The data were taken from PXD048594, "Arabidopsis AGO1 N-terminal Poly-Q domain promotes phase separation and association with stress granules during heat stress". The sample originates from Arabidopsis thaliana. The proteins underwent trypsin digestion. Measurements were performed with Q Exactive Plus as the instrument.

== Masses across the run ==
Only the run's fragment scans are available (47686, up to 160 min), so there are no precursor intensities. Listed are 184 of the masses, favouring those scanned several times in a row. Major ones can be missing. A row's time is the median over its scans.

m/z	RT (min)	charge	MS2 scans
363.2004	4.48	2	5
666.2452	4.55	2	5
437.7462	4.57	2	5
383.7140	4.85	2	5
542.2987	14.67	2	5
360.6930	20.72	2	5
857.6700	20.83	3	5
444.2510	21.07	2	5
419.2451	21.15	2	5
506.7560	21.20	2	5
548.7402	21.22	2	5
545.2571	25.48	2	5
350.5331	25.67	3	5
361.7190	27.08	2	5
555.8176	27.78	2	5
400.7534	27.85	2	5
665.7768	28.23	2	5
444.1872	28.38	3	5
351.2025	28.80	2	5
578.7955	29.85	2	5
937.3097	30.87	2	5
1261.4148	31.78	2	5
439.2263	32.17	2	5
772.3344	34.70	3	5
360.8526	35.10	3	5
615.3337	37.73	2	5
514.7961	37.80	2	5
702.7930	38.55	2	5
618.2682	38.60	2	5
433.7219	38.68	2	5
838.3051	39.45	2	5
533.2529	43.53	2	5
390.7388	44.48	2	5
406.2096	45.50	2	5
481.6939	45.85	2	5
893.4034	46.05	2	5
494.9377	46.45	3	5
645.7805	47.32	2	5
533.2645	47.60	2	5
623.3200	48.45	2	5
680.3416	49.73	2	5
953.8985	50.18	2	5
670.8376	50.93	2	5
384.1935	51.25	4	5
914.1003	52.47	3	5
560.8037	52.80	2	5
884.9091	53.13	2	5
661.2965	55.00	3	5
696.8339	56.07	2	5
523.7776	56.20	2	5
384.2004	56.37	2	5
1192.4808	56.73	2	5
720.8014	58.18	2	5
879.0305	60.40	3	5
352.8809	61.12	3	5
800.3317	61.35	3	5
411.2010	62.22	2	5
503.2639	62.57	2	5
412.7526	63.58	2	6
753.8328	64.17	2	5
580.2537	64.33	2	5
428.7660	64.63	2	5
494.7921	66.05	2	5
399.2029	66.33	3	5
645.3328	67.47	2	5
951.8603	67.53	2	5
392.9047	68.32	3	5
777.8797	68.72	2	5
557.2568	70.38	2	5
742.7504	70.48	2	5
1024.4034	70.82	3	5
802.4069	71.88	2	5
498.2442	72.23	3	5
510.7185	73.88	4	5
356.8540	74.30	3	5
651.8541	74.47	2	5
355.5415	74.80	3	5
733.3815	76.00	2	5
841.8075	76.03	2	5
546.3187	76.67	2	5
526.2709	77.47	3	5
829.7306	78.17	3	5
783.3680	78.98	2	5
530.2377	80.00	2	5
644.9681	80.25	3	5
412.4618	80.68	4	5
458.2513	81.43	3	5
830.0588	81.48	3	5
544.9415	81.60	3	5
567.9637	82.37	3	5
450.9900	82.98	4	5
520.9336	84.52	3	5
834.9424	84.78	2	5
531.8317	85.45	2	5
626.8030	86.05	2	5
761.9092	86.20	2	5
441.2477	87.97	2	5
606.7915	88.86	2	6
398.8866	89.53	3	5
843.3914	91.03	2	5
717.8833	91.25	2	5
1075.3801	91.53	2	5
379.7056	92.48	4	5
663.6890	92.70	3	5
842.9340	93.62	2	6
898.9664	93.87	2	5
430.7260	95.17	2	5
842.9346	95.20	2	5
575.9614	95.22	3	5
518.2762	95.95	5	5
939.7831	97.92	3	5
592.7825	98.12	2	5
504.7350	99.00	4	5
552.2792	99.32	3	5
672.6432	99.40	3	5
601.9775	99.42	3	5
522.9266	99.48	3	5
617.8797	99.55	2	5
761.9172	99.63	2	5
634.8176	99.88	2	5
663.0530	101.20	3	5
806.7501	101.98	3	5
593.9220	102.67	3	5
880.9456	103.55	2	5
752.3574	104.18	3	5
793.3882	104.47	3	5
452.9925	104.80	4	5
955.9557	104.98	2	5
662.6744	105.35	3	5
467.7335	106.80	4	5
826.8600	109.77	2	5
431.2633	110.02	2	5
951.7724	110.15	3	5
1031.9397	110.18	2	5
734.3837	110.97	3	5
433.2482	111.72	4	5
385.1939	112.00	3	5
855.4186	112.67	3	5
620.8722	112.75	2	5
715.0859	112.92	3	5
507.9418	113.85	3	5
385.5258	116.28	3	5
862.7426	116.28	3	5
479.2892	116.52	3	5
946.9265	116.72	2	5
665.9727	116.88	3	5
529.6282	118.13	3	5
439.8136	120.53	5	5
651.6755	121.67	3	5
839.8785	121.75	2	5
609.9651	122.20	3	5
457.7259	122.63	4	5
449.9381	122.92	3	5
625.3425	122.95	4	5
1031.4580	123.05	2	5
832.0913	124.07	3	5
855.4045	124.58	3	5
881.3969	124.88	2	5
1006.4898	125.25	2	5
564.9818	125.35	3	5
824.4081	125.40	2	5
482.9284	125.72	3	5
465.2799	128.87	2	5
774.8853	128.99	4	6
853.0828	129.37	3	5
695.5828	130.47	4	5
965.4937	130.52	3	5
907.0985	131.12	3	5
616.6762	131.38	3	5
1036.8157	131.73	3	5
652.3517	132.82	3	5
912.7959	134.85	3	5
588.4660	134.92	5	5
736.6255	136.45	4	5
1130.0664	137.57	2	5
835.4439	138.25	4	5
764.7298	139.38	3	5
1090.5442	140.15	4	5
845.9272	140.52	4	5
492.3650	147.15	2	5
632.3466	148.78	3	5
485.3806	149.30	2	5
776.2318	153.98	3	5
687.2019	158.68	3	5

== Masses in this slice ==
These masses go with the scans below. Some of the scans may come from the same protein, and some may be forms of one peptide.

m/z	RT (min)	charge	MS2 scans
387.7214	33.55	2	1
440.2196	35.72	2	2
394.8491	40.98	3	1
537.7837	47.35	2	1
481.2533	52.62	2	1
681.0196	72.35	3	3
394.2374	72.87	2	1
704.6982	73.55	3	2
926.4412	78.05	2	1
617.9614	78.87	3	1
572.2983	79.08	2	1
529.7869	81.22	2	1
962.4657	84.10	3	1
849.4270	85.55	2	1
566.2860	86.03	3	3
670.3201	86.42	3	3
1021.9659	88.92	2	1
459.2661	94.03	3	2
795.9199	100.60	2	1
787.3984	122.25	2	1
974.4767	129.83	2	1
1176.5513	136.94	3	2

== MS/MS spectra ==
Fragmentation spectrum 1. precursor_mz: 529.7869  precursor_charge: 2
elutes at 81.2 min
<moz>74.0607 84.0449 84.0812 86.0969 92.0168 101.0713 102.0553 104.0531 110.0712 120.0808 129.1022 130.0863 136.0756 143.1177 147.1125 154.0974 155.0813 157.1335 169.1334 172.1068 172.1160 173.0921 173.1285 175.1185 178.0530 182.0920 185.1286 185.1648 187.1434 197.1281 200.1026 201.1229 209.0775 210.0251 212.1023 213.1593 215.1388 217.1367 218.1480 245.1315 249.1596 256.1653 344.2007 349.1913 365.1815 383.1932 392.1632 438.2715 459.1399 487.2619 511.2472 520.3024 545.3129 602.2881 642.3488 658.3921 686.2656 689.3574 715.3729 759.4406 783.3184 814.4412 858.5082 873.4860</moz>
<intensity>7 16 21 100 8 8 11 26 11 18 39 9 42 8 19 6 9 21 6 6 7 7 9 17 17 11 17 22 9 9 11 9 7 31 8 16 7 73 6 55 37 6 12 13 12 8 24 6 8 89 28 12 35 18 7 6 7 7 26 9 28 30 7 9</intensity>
First choice: MLVLDPSQR - confident, 99%
From: Cyclin-dependent kinase C-2 (CDKC-2, Q8W4P1)
What each peak is: 86.10: imm. L/I | 487.26: y4 | 217.14: a2 | 245.13: b2 | 814.44: y7 | 715.37: y6 | 104.05: imm. M | 602.29: y5 | 175.12: y1 | 84.04: imm. Q-17 | 344.20: b3 | 101.07: imm. Q
Probably co-isolated: QAVTIPVMAK (2+, m/z 529.31): 147.11: y1 | 200.10: b2 | 218.15: y2 | 349.19: y3 | 545.31: y5 | 658.39: y6 | 759.44: y7 | 858.51: y8

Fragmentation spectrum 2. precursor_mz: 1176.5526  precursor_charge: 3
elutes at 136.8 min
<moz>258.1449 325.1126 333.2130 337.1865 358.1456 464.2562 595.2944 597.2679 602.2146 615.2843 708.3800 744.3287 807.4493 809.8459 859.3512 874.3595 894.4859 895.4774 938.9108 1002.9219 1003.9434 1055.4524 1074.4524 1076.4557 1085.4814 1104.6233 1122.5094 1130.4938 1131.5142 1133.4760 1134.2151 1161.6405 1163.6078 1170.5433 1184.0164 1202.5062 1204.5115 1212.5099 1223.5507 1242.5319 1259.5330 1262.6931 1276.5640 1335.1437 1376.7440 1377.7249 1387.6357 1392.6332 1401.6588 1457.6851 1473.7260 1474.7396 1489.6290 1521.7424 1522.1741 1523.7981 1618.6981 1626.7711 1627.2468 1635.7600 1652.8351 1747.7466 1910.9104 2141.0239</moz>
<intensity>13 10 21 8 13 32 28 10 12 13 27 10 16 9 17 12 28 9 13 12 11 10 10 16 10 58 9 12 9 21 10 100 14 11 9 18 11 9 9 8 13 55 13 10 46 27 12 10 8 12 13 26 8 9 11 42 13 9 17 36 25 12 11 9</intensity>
First choice: (+42.01)-SKPMEEDTNQGKTEEEEFNTGPLSVLMMSVK - probable, 90%
From: Small nuclear ribonucleoprotein Sm D2 (F26K9.270, Q94B79)
What each peak is: 1161.64: y11 | 1104.62: y10 | 1262.69: y12 | 1376.74: y13 | 1523.80: y14 | 1635.76: y29^2+ | 464.26: y4 | 595.29: y5 | 894.49: y8 | 708.38: y6 | 1652.84: y15 | 1133.48: b19^2+ | 333.21: y3 | 1202.51: b10 | 1627.25: y29-17^2+ | 859.35: b7 | 1076.46: b18^2+ | 807.45: y7 | 358.15: PME internal | 258.14: b2 | 615.28: b5 | 1259.53: b11 | 602.21: PMEED internal | 1387.64: b12 | 1002.92: b17^2+ | 1910.91: y17 | 1170.54: precursor-18^3+ | 1074.45: b9 | 1335.14: y24^2+ | 1392.63: y25^2+ | 597.27: b5-18 | 744.33: b6 | 2141.02: y19 | 1212.51: b21^2+ | 1184.02: b20^2+ | 1626.77: y29-18^2+ | 337.19: b3-18

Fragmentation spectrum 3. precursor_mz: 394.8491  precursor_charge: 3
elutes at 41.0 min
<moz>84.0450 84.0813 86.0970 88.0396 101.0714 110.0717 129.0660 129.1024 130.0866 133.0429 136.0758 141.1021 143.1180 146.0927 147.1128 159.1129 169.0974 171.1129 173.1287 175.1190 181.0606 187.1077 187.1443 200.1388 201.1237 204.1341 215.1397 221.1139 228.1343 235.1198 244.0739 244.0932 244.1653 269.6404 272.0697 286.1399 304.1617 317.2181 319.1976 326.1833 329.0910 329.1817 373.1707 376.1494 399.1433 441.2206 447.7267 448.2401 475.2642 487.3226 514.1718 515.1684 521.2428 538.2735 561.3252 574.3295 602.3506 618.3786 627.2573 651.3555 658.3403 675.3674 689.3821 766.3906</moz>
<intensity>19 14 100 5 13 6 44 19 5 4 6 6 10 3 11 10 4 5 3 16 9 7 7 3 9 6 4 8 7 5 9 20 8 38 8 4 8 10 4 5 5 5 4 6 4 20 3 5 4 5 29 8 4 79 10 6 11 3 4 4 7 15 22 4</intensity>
First choice: QC(+57.02)GADIPHER - confident, 99%
From: Elongation factor family protein (EMB2785, F4IPW5)
What each peak is: 86.10: imm. L/I | 538.27: y4 | 129.07: GA internal | 269.64: y4^2+ | 514.17: b5-18 | 441.22: y3 | 244.09: GAD internal | 84.05: imm. E-18 | 175.12: y1 | 101.07: a1 | 304.16: y2 | 272.07: b2-17 | 221.11: y3^2+ | 110.07: imm. H | 235.12: PH internal | 326.18: y5^2+ | 329.09: b3-17 | 88.04: imm. D | 627.26: b6-18 | 766.39: y6 | 399.14: b4-18 | 521.24: y4-17 | 133.04: imm. C(cam) | 651.36: y5 | 447.73: y8^2+

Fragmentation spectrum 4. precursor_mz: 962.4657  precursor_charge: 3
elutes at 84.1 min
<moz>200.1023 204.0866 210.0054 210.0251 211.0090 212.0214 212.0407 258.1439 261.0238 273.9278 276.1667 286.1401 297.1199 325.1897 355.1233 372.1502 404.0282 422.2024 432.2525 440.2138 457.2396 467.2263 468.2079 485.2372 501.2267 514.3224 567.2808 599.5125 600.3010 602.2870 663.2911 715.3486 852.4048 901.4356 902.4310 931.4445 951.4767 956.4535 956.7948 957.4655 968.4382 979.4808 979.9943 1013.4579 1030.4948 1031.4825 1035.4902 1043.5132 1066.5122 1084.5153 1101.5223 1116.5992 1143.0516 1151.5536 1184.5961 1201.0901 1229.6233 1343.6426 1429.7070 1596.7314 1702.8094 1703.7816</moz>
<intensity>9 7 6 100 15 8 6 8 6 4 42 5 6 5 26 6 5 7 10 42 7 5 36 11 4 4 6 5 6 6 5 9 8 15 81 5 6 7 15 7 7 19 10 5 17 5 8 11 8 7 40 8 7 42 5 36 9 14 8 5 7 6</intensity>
First choice: QAN(+0.98)GIVTDQGVVSADAEKAQPAANASDTR - probable, 95%
From: Dynamin-related protein 3A (DRP3A, Q8S944)
What each peak is: 902.43: y9 | 1151.55: y23^2+ | 276.17: y2 | 1101.52: y11 | 1201.09: y24^2+ | 468.21: b5-17 | 355.12: b4-17 | 979.48: y20^2+ | 1030.49: y10 | 956.79: precursor-17^3+ | 901.44: y18^2+ | 1343.64: y27^2+ | 485.24: b5 | 1043.51: y21^2+ | 200.10: b2 | 715.35: y14^2+ | 1229.62: y12 | 1066.51: b11-18 | 1429.71: y14 | 258.14: EK internal | 1143.05: y23-17^2+ | 1084.52: b11 | 968.44: b10-17 | 457.24: a5 | 1702.81: y17 | 956.45: precursor-18^3+ | 567.28: b6-17 | 372.15: b4 | 297.12: b3-18 | 1013.46: y10-17 | 467.23: b5-18 | 286.14: N(+0.98)GI internal

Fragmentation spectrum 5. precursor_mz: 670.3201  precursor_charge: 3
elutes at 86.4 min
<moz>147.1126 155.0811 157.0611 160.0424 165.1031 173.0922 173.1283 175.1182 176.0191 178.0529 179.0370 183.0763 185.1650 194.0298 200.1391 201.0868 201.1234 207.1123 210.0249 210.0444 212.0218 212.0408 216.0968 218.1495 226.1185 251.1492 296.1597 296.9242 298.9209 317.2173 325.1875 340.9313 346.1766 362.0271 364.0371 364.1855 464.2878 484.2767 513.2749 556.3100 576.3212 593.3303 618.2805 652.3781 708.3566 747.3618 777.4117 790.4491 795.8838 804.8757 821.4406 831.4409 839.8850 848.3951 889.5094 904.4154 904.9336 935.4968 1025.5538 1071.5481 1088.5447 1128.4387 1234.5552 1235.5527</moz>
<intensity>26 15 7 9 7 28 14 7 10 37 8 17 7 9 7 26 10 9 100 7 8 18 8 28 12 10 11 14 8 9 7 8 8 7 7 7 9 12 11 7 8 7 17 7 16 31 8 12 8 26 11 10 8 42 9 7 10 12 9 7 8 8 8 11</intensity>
First choice: EALSDGGNSDKNIDEFVAK - confident, 99%
From: UDP-glycosyltransferase 74D1 (UGT74D1, Q9SKC5)
What each peak is: 848.40: y16^2+ | 747.36: y14^2+ | 173.09: a2 | 218.15: y2 | 804.88: y15^2+ | 201.09: b2 | 147.11: y1 | 183.08: b2-18 | 708.36: y6 | 935.50: y8 | 296.16: b3-18 | 821.44: y7 | 201.12: y2-17 | 904.93: y17^2+ | 464.29: y4 | 317.22: y3 | 839.89: y16-17^2+ | 795.88: y15-18^2+ | 200.14: y2-18 | 593.33: y5

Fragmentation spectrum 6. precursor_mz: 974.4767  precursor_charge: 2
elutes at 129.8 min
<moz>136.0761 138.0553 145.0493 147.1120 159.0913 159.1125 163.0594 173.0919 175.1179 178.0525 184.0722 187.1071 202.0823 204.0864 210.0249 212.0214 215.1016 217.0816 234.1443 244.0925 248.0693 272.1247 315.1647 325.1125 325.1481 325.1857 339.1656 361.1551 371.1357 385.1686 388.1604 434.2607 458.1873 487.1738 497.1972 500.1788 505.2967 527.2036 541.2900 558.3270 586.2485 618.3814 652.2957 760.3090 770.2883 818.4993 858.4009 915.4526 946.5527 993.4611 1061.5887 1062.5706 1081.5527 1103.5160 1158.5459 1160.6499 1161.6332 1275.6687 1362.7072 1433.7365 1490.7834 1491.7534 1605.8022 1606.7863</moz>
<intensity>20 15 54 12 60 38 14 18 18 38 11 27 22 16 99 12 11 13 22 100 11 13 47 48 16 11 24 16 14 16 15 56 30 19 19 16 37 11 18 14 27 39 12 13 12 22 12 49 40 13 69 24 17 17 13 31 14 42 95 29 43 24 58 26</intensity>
First choice: AGDVDGASDVDGASILASLSK - confident, 99%
From: AAA+ ATPase domain-containing protein (At4g02480, A0A178UYB6)
What each peak is: 244.09: b3 | 1362.71: y14 | 1061.59: y11 | 1605.80: y17 | 434.26: y4 | 1490.78: y16 | 1275.67: y13 | 946.55: y10 | 618.38: y6 | 505.30: y5 | 1160.65: y12 | 458.19: b5 | 1433.74: y15 | 586.25: b7 | 187.11: DV-28 internal | 818.50: y8 | 234.14: y2 | 497.20: b6-18 | 325.15: b4-18 | 272.12: GDV internal | 770.29: b9-18 | 147.11: y1 | 215.10: DV internal

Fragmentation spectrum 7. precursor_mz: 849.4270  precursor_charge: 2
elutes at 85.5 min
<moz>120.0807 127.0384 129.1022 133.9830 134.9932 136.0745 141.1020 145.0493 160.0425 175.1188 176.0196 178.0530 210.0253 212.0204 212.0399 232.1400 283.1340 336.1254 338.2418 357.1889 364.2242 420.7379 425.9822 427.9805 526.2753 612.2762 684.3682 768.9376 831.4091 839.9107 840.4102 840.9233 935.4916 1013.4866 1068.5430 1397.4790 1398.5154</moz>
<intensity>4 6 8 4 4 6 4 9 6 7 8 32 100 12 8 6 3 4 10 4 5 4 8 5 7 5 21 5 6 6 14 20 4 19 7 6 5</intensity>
First choice: RAEVIDMGPVPGNEGR with an M+1 precursor - probable, 90%
From: Elongation factor family protein (EMB2785, F4IPW5)
What each peak is: 684.37: b6 | 1013.49: y10 | 840.41: precursor-17^2+ | 1068.54: b10 | 175.12: y1 | 839.91: precursor-18^2+ | 232.14: y2 | 612.28: y6-17 | 357.19: b3

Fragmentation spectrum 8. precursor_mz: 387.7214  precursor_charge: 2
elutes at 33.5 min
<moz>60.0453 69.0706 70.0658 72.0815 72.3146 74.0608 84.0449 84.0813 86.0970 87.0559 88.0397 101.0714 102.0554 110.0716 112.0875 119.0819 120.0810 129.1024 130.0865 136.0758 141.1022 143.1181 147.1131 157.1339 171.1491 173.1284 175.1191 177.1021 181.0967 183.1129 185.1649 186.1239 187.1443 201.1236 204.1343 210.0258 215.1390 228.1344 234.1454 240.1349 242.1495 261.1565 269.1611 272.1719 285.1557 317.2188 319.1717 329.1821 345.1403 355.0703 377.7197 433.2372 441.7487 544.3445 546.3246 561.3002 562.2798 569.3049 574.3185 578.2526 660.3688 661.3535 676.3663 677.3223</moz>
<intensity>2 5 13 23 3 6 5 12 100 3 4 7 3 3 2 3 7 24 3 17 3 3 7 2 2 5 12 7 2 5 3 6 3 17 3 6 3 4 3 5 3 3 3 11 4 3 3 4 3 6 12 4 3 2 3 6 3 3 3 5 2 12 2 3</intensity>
First choice: ISEQLGK - probable, 85% or ISQLEGK - unlikely, 10%
Another sequence also explains some of the peaks.
From: Phosphomannomutase (PMM, O80840)
What each peak is, taking the likeliest candidate: 86.10: imm. L/I | 129.10: y1-18 | 201.12: b2 | 84.08: imm. K-17 | 661.35: y6 | 147.11: y1 | 101.07: imm. Q | 186.12: y2-18 | 84.04: imm. E-18 | 183.11: b2-18 | 173.13: a2 | 345.14: SEQ internal | 317.22: y3 | 130.09: y1-17 | 204.13: y2 | 574.32: y5 | 102.06: imm. E | 60.05: imm. S

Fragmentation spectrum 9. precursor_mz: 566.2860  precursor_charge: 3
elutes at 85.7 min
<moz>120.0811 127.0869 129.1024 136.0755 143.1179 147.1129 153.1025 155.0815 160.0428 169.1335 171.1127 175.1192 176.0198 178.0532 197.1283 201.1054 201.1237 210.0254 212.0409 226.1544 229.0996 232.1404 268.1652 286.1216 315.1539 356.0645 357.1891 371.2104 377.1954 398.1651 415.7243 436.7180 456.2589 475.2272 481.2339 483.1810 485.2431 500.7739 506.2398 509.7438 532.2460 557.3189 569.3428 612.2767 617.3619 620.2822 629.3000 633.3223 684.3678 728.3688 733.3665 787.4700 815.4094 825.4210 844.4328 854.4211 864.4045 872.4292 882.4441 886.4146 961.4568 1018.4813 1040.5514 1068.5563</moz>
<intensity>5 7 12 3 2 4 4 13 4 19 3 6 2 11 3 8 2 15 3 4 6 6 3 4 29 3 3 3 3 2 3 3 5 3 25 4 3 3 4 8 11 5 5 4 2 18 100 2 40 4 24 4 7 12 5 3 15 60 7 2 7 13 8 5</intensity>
First choice: RAEVIDMGPVPGNEGR - confident, 99%
From: Elongation factor family protein (EMB2785, F4IPW5)
What each peak is: 629.30: y6 | 872.43: b8 | 684.37: b6 | 315.15: y6^2+ | 733.37: b14^2+ | 169.13: PV-28 internal | 155.08: GP internal | 825.42: y8 | 532.25: y5 | 1040.55: a10 | 815.41: b7 | 127.09: GP-28 internal | 882.44: y9 | 175.12: y1 | 232.14: y2 | 1068.56: b10 | 569.34: b5 | 844.43: a8 | 456.26: b4 | 612.28: y6-17 | 728.37: y7 | 286.12: MGP internal | 436.72: b8^2+ | 197.13: PV internal | 475.23: y4 | 854.42: b8-18 | 357.19: b3 | 485.24: b9^2+ | 398.17: PGNE internal
Probably co-isolated: IGPMLNEMAR (2+, m/z 566.29): 171.11: b2 | 268.17: b3 | 377.20: y3 | 506.24: y4 | 620.28: y5 | 864.40: y7 | 886.41: b8 | 961.46: y8 | 1018.48: y9

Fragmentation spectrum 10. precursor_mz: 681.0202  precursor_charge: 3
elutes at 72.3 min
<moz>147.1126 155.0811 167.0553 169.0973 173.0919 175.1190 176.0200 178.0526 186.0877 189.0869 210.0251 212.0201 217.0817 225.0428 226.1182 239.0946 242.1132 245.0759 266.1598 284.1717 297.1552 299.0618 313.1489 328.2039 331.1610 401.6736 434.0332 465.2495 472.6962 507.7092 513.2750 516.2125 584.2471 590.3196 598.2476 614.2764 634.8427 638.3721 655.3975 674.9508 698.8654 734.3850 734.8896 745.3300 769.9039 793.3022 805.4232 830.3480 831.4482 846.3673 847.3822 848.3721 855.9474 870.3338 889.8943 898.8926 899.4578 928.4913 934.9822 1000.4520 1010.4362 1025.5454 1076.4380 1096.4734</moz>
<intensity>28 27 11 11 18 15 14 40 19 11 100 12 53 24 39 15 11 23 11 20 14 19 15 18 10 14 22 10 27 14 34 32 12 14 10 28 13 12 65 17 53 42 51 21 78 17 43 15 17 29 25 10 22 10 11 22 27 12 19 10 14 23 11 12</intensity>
First choice: ATASTAAAGAPNSSLDPNRLR - confident, 99%
From: Elongation factor family protein (EMB2785, F4IPW5)
What each peak is: 769.90: y15^2+ | 655.40: y5 | 698.87: y13^2+ | 734.89: y14^2+ 13C | 805.42: y16^2+ | 734.39: y14^2+ | 226.12: b3-18 | 614.28: PNSSLD internal | 155.08: b2-18 | 899.46: y18^2+ | 855.95: y17^2+ | 934.98: y19^2+ | 173.09: b2 | 328.20: y5^2+ | 175.12: y1 | 313.15: b4-18 | 297.16: AGAP internal | 634.84: y11^2+ | 638.37: y5-17 | 331.16: b4

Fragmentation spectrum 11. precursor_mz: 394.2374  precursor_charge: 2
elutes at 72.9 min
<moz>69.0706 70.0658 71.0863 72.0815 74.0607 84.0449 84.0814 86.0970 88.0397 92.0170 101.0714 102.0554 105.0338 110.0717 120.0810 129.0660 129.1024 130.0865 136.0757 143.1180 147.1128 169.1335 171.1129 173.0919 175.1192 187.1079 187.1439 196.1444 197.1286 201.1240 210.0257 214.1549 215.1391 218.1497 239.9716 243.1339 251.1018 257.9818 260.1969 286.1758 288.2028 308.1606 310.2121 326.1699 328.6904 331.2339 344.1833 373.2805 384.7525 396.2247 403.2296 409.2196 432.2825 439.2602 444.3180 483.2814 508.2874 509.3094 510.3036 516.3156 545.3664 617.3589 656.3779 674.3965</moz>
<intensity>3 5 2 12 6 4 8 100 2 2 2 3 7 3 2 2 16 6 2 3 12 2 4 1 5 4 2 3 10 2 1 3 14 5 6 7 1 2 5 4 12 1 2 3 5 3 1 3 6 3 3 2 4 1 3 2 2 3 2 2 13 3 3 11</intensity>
First choice: LGTLDLR - probable, 85% or TLVADLR - unlikely, 5%
Another sequence also explains some of the peaks.
From: Leucine-rich repeat protein contains similarity to elicitor-inducible receptor EIR (Q9LUQ2)
What each peak is, taking the likeliest candidate: 86.10: imm. L/I | 215.14: TL internal | 288.20: y2 | 197.13: TL-18 internal | 74.06: imm. T | 175.12: y1 | 328.69: y6-18^2+ | 171.11: b2 | 403.23: y3 | 656.38: y6-18 | 143.12: a2 | 617.36: y5 | 516.32: y4 | 88.04: imm. D | 187.14: TL-28 internal

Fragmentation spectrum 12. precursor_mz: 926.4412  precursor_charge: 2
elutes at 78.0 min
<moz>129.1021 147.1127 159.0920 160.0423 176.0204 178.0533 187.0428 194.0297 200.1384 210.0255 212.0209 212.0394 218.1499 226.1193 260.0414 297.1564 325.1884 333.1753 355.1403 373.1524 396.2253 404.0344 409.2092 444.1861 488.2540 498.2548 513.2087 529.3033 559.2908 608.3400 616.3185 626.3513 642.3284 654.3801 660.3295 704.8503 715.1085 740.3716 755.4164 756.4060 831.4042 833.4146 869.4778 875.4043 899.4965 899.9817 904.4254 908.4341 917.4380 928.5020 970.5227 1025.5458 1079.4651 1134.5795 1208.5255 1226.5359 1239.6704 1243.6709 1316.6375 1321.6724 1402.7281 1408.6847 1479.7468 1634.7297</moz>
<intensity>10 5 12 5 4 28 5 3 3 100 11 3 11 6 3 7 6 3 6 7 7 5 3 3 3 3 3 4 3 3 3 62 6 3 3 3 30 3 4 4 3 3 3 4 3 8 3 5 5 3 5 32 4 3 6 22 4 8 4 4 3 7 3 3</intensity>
First choice: EGWASSTYTKDPPVDAK - confident, 99%
From: Elongation factor family protein (EMB2785, F4IPW5)
What each peak is: 626.35: y6 | 1226.54: b11 | 159.09: imm. W | 218.15: y2 | 129.10: y1-18 | 373.15: b3 | 1408.68: y13 | 355.14: b3-18 | 1208.53: b11-18 | 147.11: y1 | 917.44: precursor-18^2+ | 970.52: y9 | 529.30: y5 | 1321.67: y12 | 333.18: y3 | 200.14: y2-18 | 444.19: b4 | 513.21: b5-18 | 869.48: y8 | 1479.75: y14 | 1634.73: b15 | 409.21: DPPV internal | 740.37: y14^2+ | 833.41: y15^2+ | 608.34: y6-18 | 704.85: y13^2+

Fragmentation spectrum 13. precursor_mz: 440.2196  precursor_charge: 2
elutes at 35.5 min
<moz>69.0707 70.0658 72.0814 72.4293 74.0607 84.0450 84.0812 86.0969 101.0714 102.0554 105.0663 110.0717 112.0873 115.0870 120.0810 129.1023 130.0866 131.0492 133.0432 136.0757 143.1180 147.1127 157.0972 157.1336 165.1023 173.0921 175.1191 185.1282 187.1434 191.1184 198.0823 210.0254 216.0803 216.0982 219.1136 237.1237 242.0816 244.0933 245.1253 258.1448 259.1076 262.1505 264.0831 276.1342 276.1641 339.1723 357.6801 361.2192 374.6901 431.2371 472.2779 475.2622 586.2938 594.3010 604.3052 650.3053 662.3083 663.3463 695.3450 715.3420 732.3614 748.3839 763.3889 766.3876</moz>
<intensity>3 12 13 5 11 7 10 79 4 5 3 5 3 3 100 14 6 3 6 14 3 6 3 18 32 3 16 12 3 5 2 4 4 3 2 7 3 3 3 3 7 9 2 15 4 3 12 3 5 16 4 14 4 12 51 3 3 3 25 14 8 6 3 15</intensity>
First choice: FQENVSR - confident, 99%
From: UDP-glycosyltransferase 74D1 (UGT74D1, Q9SKC5)
What each peak is: 120.08: imm. F | 604.31: y5 | 175.12: y1 | 276.13: b2 | 715.34: y6-17 | 475.26: y4 | 72.08: imm. V | 357.68: y6-18^2+ | 262.15: y2 | 732.36: y6 | 84.05: imm. E-18 | 259.11: b2-17 | 102.06: imm. E | 586.29: y5-18 | 101.07: imm. Q | 361.22: y3 | 112.09: imm. R-17 | 245.13: y2-17
Probably co-isolated: IATYANAR (2+, m/z 440.24): 185.13: b2 | 431.24: y4 | 594.30: y5 | 695.35: y6 | 766.39: y7

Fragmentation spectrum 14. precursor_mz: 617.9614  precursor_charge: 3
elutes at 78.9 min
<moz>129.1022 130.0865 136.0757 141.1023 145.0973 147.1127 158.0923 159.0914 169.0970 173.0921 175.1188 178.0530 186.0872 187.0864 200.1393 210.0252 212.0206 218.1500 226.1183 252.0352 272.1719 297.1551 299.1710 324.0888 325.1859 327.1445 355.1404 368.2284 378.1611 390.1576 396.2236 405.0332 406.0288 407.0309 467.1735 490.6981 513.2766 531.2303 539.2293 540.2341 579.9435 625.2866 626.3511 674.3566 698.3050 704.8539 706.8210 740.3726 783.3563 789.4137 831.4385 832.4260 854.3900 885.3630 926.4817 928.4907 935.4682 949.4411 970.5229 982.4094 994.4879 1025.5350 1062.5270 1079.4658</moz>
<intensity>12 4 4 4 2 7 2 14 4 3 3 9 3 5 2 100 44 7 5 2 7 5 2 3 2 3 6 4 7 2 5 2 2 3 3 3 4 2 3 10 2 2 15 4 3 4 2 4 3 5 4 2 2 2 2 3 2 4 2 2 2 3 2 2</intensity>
The same neutral mass as scan 12, in a different charge state. Shared peaks include that scan's y1, y2, y6, y9, y13^2+ and y14^2+.
First choice: EGWASSTYTKDPPVDAK - probable, 90%
From: Elongation factor family protein (EMB2785, F4IPW5)
What each peak is: 626.35: y6 | 159.09: imm. W | 129.10: y1-18 | 147.11: y1 | 218.15: y2 | 355.14: b3-18 | 704.85: y13^2+ | 740.37: y14^2+ | 130.09: y1-17 | 136.08: imm. Y | 970.52: y9 | 200.14: y2-18

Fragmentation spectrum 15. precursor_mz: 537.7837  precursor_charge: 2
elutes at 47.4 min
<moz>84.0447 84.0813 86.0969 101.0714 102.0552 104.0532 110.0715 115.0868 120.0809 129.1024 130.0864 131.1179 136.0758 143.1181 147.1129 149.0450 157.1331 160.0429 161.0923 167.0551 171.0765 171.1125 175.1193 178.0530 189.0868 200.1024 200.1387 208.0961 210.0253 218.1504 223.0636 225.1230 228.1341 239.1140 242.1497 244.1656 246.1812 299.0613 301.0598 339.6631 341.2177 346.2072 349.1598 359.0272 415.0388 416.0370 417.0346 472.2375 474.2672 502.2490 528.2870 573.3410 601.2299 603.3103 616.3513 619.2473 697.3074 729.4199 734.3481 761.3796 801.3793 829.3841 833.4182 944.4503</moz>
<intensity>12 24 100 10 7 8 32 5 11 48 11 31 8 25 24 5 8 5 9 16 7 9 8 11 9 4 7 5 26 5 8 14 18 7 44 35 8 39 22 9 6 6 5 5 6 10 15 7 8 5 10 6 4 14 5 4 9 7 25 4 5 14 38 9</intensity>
First choice: LQVMEQQAK - confident, 99%
From: bZIP transcription factor 18 (BZIP18, O22873)
What each peak is: 86.10: imm. L/I | 129.10: y1-18 | 242.15: b2 | 833.42: y7 | 734.35: y6 | 147.11: y1 | 84.08: imm. K-17 | 225.12: b2-17 | 603.31: y5 | 84.04: imm. E-18 | 130.09: y1-17 | 101.07: imm. Q | 944.45: y8-17 | 474.27: y4 | 104.05: imm. M | 200.14: y2-18 | 472.24: y8-18^2+ | 102.06: imm. E | 341.22: b3 | 346.21: y3 | 218.15: y2

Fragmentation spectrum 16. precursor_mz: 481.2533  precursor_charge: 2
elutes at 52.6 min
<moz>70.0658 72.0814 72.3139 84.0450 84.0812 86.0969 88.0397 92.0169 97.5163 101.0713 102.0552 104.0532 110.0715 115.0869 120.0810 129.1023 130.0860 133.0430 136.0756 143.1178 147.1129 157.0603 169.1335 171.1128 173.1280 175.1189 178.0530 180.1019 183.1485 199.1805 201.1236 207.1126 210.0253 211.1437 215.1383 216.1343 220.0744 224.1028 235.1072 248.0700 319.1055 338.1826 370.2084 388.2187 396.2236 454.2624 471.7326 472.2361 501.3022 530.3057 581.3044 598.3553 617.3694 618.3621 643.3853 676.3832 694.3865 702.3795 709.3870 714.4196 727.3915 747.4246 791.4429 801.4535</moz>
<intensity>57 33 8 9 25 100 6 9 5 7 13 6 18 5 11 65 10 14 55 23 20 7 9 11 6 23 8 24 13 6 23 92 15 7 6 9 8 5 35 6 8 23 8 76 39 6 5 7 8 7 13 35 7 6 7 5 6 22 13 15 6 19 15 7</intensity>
First choice: AYEPLPGSK - confident, 99%
From: At2g44720/F16B22.21 (At2g44710, Q8RWQ1)
What each peak is: 86.10: imm. L/I | 207.11: a2 | 388.22: y4 | 129.10: y1-18 | 70.07: imm. P | 136.08: imm. Y | 598.36: y6 | 235.11: b2 | 84.08: imm. K-17 | 147.11: y1 | 183.15: PL-28 internal | 102.06: imm. E | 709.39: y7-18 | 130.09: y1-17 | 216.13: y2-18 | 84.05: imm. E-18 | 501.30: y5 | 370.21: y4-18 | 211.14: PL internal | 727.39: y7

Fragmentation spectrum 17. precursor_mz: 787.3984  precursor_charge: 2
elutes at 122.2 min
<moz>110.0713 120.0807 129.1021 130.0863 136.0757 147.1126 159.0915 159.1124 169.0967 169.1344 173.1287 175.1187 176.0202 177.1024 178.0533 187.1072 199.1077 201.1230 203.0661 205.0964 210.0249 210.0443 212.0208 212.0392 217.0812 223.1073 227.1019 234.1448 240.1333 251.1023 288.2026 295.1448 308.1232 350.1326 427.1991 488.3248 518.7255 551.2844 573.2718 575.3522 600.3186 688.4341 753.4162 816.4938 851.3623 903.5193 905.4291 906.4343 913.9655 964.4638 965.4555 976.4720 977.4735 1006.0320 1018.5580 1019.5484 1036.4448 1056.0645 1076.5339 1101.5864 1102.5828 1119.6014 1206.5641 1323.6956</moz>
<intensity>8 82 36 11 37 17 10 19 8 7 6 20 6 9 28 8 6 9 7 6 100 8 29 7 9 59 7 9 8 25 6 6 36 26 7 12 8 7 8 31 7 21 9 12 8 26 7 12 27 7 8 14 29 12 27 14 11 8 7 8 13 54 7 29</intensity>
First choice: SYGFTDSQISSIIR - confident, 99%
From: Mitochondrial transcription termination factor family protein (AN1_LOCUS5193, A0A654EK55)
What each peak is: 120.08: imm. F | 223.11: a2 | 1119.60: y10 | 136.08: imm. Y | 308.12: b3 | 575.35: y5 | 1323.70: y12 | 1018.56: y9 | 903.52: y8 | 251.10: b2 | 688.43: y6 | 175.12: y1 | 1102.58: y10-17 | 816.49: y7 | 488.32: y4 | 217.08: TD internal | 201.12: IS internal | 177.10: GF-28 internal | 1101.59: y10-18 | 203.07: DS internal | 173.13: IS-28 internal | 205.10: GF internal | 288.20: y2

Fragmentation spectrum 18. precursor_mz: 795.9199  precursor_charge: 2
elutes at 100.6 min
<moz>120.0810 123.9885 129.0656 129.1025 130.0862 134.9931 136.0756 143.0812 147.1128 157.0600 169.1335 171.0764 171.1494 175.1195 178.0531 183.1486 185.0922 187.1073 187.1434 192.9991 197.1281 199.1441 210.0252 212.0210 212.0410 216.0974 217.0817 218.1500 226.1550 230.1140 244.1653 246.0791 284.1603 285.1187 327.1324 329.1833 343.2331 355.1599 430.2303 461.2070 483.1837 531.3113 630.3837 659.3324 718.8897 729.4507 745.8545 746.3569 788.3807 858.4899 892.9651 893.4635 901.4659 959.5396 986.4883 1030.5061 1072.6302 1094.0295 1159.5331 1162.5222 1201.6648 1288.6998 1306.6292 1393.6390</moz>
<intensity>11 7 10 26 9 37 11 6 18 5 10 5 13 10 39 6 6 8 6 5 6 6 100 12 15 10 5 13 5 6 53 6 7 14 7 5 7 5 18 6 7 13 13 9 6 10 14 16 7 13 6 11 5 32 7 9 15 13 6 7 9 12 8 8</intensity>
First choice: GASSSELTEVVSTVPK - probable, 90%
From: Mitochondrial transcription termination factor family protein (AN1_LOCUS5193, A0A654EK55)
What each peak is: 244.17: y2 | 959.54: y9 | 129.10: y1-18 | 147.11: y1 | 1072.63: y10 | 285.12: b4-18 | 531.31: y5 | 858.49: y8 | 630.38: y6 | 1288.70: y12 | 216.10: b3 | 129.07: b2 | 729.45: y7 | 1201.66: y11 | 130.09: y1-17 | 343.23: y3 | 226.16: y2-18

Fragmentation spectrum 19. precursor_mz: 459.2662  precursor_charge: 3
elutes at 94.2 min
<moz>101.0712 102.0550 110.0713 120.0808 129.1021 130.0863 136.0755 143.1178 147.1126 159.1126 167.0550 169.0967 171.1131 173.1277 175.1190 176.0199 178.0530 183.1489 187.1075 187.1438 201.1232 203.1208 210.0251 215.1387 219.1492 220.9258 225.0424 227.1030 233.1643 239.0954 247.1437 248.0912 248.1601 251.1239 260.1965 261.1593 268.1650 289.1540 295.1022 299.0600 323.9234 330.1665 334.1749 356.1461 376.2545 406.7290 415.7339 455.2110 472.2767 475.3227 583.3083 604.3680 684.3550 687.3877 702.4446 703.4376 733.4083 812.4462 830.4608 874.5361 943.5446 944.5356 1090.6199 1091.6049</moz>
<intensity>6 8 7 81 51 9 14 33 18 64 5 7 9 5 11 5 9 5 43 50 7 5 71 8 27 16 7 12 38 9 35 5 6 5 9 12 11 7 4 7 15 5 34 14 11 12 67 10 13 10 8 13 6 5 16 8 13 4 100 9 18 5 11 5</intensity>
First choice: VSVFLPEEVKTK - confident, 99%
From: Plasma membrane-associated cation-binding protein 1 (PCAP1, Q96262)
What each peak is: 830.46: y7 | 120.08: imm. F | 415.73: y7^2+ | 159.11: a2 | 129.10: y1-18 | 187.11: b2 | 233.16: FL-28 internal | 247.14: VF internal | 334.17: SVF internal | 219.15: VF-28 internal | 147.11: y1 | 943.54: y8 | 356.15: PEE internal | 472.28: y8^2+ | 733.41: y6 | 604.37: y5 | 261.16: FL internal | 406.73: y7-18^2+ | 227.10: PE internal | 376.25: y3 | 1090.62: y9 | 268.17: b3-18 | 455.21: PEEV internal | 475.32: y4 | 130.09: y1-17 | 102.06: imm. E | 583.31: PEEVK internal | 169.10: b2-18 | 248.16: y2 | 684.36: PEEVKT internal | 812.45: y7-18

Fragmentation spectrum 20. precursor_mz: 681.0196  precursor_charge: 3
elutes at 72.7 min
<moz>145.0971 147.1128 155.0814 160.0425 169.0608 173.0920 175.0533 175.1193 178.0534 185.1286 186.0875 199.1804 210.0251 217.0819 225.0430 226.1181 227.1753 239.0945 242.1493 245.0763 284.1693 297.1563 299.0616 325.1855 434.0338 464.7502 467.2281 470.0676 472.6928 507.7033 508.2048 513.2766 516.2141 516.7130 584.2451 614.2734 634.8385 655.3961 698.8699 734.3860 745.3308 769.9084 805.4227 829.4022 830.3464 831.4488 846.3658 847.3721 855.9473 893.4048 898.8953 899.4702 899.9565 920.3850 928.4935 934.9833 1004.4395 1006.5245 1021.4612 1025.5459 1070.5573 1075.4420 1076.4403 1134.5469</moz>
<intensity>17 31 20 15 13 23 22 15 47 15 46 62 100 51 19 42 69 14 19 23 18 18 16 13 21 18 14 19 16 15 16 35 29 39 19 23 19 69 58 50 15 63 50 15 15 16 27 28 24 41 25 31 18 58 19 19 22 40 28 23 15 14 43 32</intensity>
Same precursor as scan 10 and at about the same time. The peaks in common include that scan's y11^2+, y13^2+, y14^2+, y15^2+, y16^2+, y17^2+, y18^2+ and y19^2+.
First choice: ATASTAAAGAPNSSLDPNRLR - confident, 99%
From: Elongation factor family protein (EMB2785, F4IPW5)
What each peak is: 655.40: y5 | 769.91: y15^2+ | 698.87: y13^2+ | 805.42: y16^2+ | 734.39: y14^2+ | 226.12: b3-18 | 899.47: y18^2+ | 855.95: y17^2+ | 173.09: b2 | 614.27: PNSSLD internal | 155.08: b2-18 | 634.84: y11^2+ | 934.98: y19^2+ | 297.16: AGAP internal | 145.10: a2 | 175.12: y1

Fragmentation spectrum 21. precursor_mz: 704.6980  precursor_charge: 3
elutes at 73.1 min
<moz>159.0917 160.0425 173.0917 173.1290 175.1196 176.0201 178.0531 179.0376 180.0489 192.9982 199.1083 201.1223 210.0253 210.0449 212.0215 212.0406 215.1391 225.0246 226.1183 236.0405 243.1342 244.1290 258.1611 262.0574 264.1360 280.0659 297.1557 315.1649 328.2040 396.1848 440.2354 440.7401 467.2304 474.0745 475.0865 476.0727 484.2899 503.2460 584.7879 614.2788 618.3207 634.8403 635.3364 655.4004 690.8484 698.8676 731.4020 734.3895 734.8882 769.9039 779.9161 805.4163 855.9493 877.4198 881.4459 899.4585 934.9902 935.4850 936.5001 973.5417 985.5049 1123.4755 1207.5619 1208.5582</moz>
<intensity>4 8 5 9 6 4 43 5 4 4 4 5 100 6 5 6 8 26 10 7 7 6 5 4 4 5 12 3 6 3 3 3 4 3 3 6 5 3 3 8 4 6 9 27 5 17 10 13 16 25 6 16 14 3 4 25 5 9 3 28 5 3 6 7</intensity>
Against scan 10, the neutral mass is about 71.03 Da heavier. The peaks in common include that scan's y11^2+, y13^2+, y14^2+, y15^2+, y16^2+, y17^2+, y18^2+ and y19^2+. Shifted by that mass: scan 10's b2 to 244.13 (b3 here).
First choice: AATASTAAAGAPNSSLDPNRLR - confident, 99%
From: Elongation factor family protein (EMB2785, F4IPW5)
What each peak is: 655.40: y5 | 769.90: y15^2+ | 899.46: y18^2+ | 698.87: y13^2+ | 805.42: y16^2+ | 734.89: y14^2+ 13C | 855.95: y17^2+ | 734.39: y14^2+ | 297.16: b4-18 | 226.12: b3-18 | 935.49: y19^2+ 13C | 635.34: y11^2+ 13C | 614.28: PNSSLD internal | 175.12: y1 | 634.84: y11^2+ | 244.13: b3 | 328.20: y5^2+ | 934.99: y19^2+ | 985.50: y20^2+ | 315.16: b4 | 503.25: b6

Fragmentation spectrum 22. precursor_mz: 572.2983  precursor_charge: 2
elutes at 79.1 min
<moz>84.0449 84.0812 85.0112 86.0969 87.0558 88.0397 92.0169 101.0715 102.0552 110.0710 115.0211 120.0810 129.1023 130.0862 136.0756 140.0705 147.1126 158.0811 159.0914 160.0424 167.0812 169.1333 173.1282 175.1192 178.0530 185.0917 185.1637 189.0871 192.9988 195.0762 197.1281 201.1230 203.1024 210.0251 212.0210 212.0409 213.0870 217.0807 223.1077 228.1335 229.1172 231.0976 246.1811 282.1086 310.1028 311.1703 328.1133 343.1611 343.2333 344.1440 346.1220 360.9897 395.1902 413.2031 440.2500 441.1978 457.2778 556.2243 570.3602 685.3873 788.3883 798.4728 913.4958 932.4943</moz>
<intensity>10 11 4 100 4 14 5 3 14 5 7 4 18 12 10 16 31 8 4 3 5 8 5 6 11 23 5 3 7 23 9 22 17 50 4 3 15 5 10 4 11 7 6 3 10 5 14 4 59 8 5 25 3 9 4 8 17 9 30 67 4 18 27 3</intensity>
First choice: ETDLDLNPVK - confident, 99%
From: Elongation factor family protein (EMB2785, F4IPW5)
What each peak is: 86.10: imm. L/I | 685.39: y6 | 343.23: y3 | 147.11: y1 | 570.36: y5 | 913.50: y8 | 201.12: DL-28 internal | 798.47: y7 | 129.10: y1-18 | 203.10: a2 | 457.28: y4 | 213.09: b2-18 | 88.04: imm. D | 102.06: a1 | 328.11: b3-18 | 130.09: y1-17 | 84.08: imm. K-17 | 229.12: DL internal | 84.04: imm. E-18 | 556.22: b5-18 | 197.13: PV internal | 169.13: PV-28 internal | 441.20: b4-18 | 344.14: DLD internal | 231.10: b2 | 246.18: y2 | 346.12: b3 | 311.17: NPV internal | 217.08: TD internal | 343.16: DLN internal | 228.13: LN internal | 440.25: y4-17 | 87.06: imm. N | 189.09: TD-28 internal

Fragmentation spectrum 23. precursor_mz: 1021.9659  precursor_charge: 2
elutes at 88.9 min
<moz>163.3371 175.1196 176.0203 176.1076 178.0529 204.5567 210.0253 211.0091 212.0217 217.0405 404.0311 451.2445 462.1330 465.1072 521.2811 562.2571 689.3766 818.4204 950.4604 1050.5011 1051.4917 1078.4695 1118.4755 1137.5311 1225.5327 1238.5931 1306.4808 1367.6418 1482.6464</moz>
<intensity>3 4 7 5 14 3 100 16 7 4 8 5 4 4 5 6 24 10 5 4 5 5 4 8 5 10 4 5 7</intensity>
First choice: FTANQNETSTMEPAAFQR - confident, 99%
From: Peroxisomal membrane protein PEX14 (PEX14, Q9FXT6)
What each peak is: 689.38: y6 | 818.42: y7 | 1238.59: y11 | 1137.53: y10 | 562.26: b5 | 1367.64: y12 | 521.28: y4 | 1225.53: b11 | 1050.50: y9 | 175.12: y1

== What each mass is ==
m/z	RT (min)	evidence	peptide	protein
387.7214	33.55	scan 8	ISEQLGK	PMM
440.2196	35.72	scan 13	FQENVSR	UGT74D1
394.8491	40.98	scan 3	QC(+57.02)GADIPHER	Elongation factor family protein (F4IPW5)
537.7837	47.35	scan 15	LQVMEQQAK	BZIP18
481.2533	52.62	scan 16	AYEPLPGSK	At2g44720/F16B22.21 (Q8RWQ1)
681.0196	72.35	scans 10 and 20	ATASTAAAGAPNSSLDPNRLR	Elongation factor family protein (F4IPW5)
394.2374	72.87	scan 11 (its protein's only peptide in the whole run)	LGTLDLR	Leucine-rich repeat protein contains similarity to elicitor-inducible receptor EIR (Q9LUQ2) (rests on one peptide)
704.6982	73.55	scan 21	AATASTAAAGAPNSSLDPNRLR	Elongation factor family protein (F4IPW5)
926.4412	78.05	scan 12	EGWASSTYTKDPPVDAK	Elongation factor family protein (F4IPW5)
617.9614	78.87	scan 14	EGWASSTYTKDPPVDAK	Elongation factor family protein (F4IPW5)
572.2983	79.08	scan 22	ETDLDLNPVK	Elongation factor family protein (F4IPW5)
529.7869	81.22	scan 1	MLVLDPSQR	CDKC-2
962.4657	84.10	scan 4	QAN(+0.98)GIVTDQGVVSADAEKAQPAANASDTR	DRP3A
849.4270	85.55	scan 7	RAEVIDMGPVPGNEGR with an M+1 precursor	Elongation factor family protein (F4IPW5)
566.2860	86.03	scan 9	RAEVIDMGPVPGNEGR	Elongation factor family protein (F4IPW5)
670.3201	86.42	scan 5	EALSDGGNSDKNIDEFVAK	UGT74D1
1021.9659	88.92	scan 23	FTANQNETSTMEPAAFQR	PEX14
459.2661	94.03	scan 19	VSVFLPEEVKTK	PCAP1
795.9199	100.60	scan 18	GASSSELTEVVSTVPK	Mitochondrial transcription termination factor family protein (A0A654EK55)
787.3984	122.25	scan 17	SYGFTDSQISSIIR	Mitochondrial transcription termination factor family protein (A0A654EK55)
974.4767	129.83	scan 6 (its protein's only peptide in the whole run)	AGDVDGASDVDGASILASLSK	AAA+ ATPase domain-containing protein (A0A178UYB6) (rests on one peptide)
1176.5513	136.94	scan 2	(+42.01)-SKPMEEDTNQGKTEEEEFNTGPLSVLMMSVK	F26K9.270

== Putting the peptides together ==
- Scans 3, 7, 9, 10, 12, 14, 20, 21 and 22: 6 peptides of Elongation factor family protein (EMB2785, F4IPW5). These scans cover residues 39-60, 82-91, 226-242, 487-502 and 595-604 of its 671 residues.
- Scans 5 and 13: 2 peptides of UDP-glycosyltransferase 74D1 (UGT74D1, Q9SKC5). These scans cover residues 89-95 and 435-453 of its 456 residues.
- Scans 17 and 18: 2 peptides of Mitochondrial transcription termination factor family protein (AN1_LOCUS5193, A0A654EK55). These scans cover residues 79-92 and 117-132 of its 415 residues.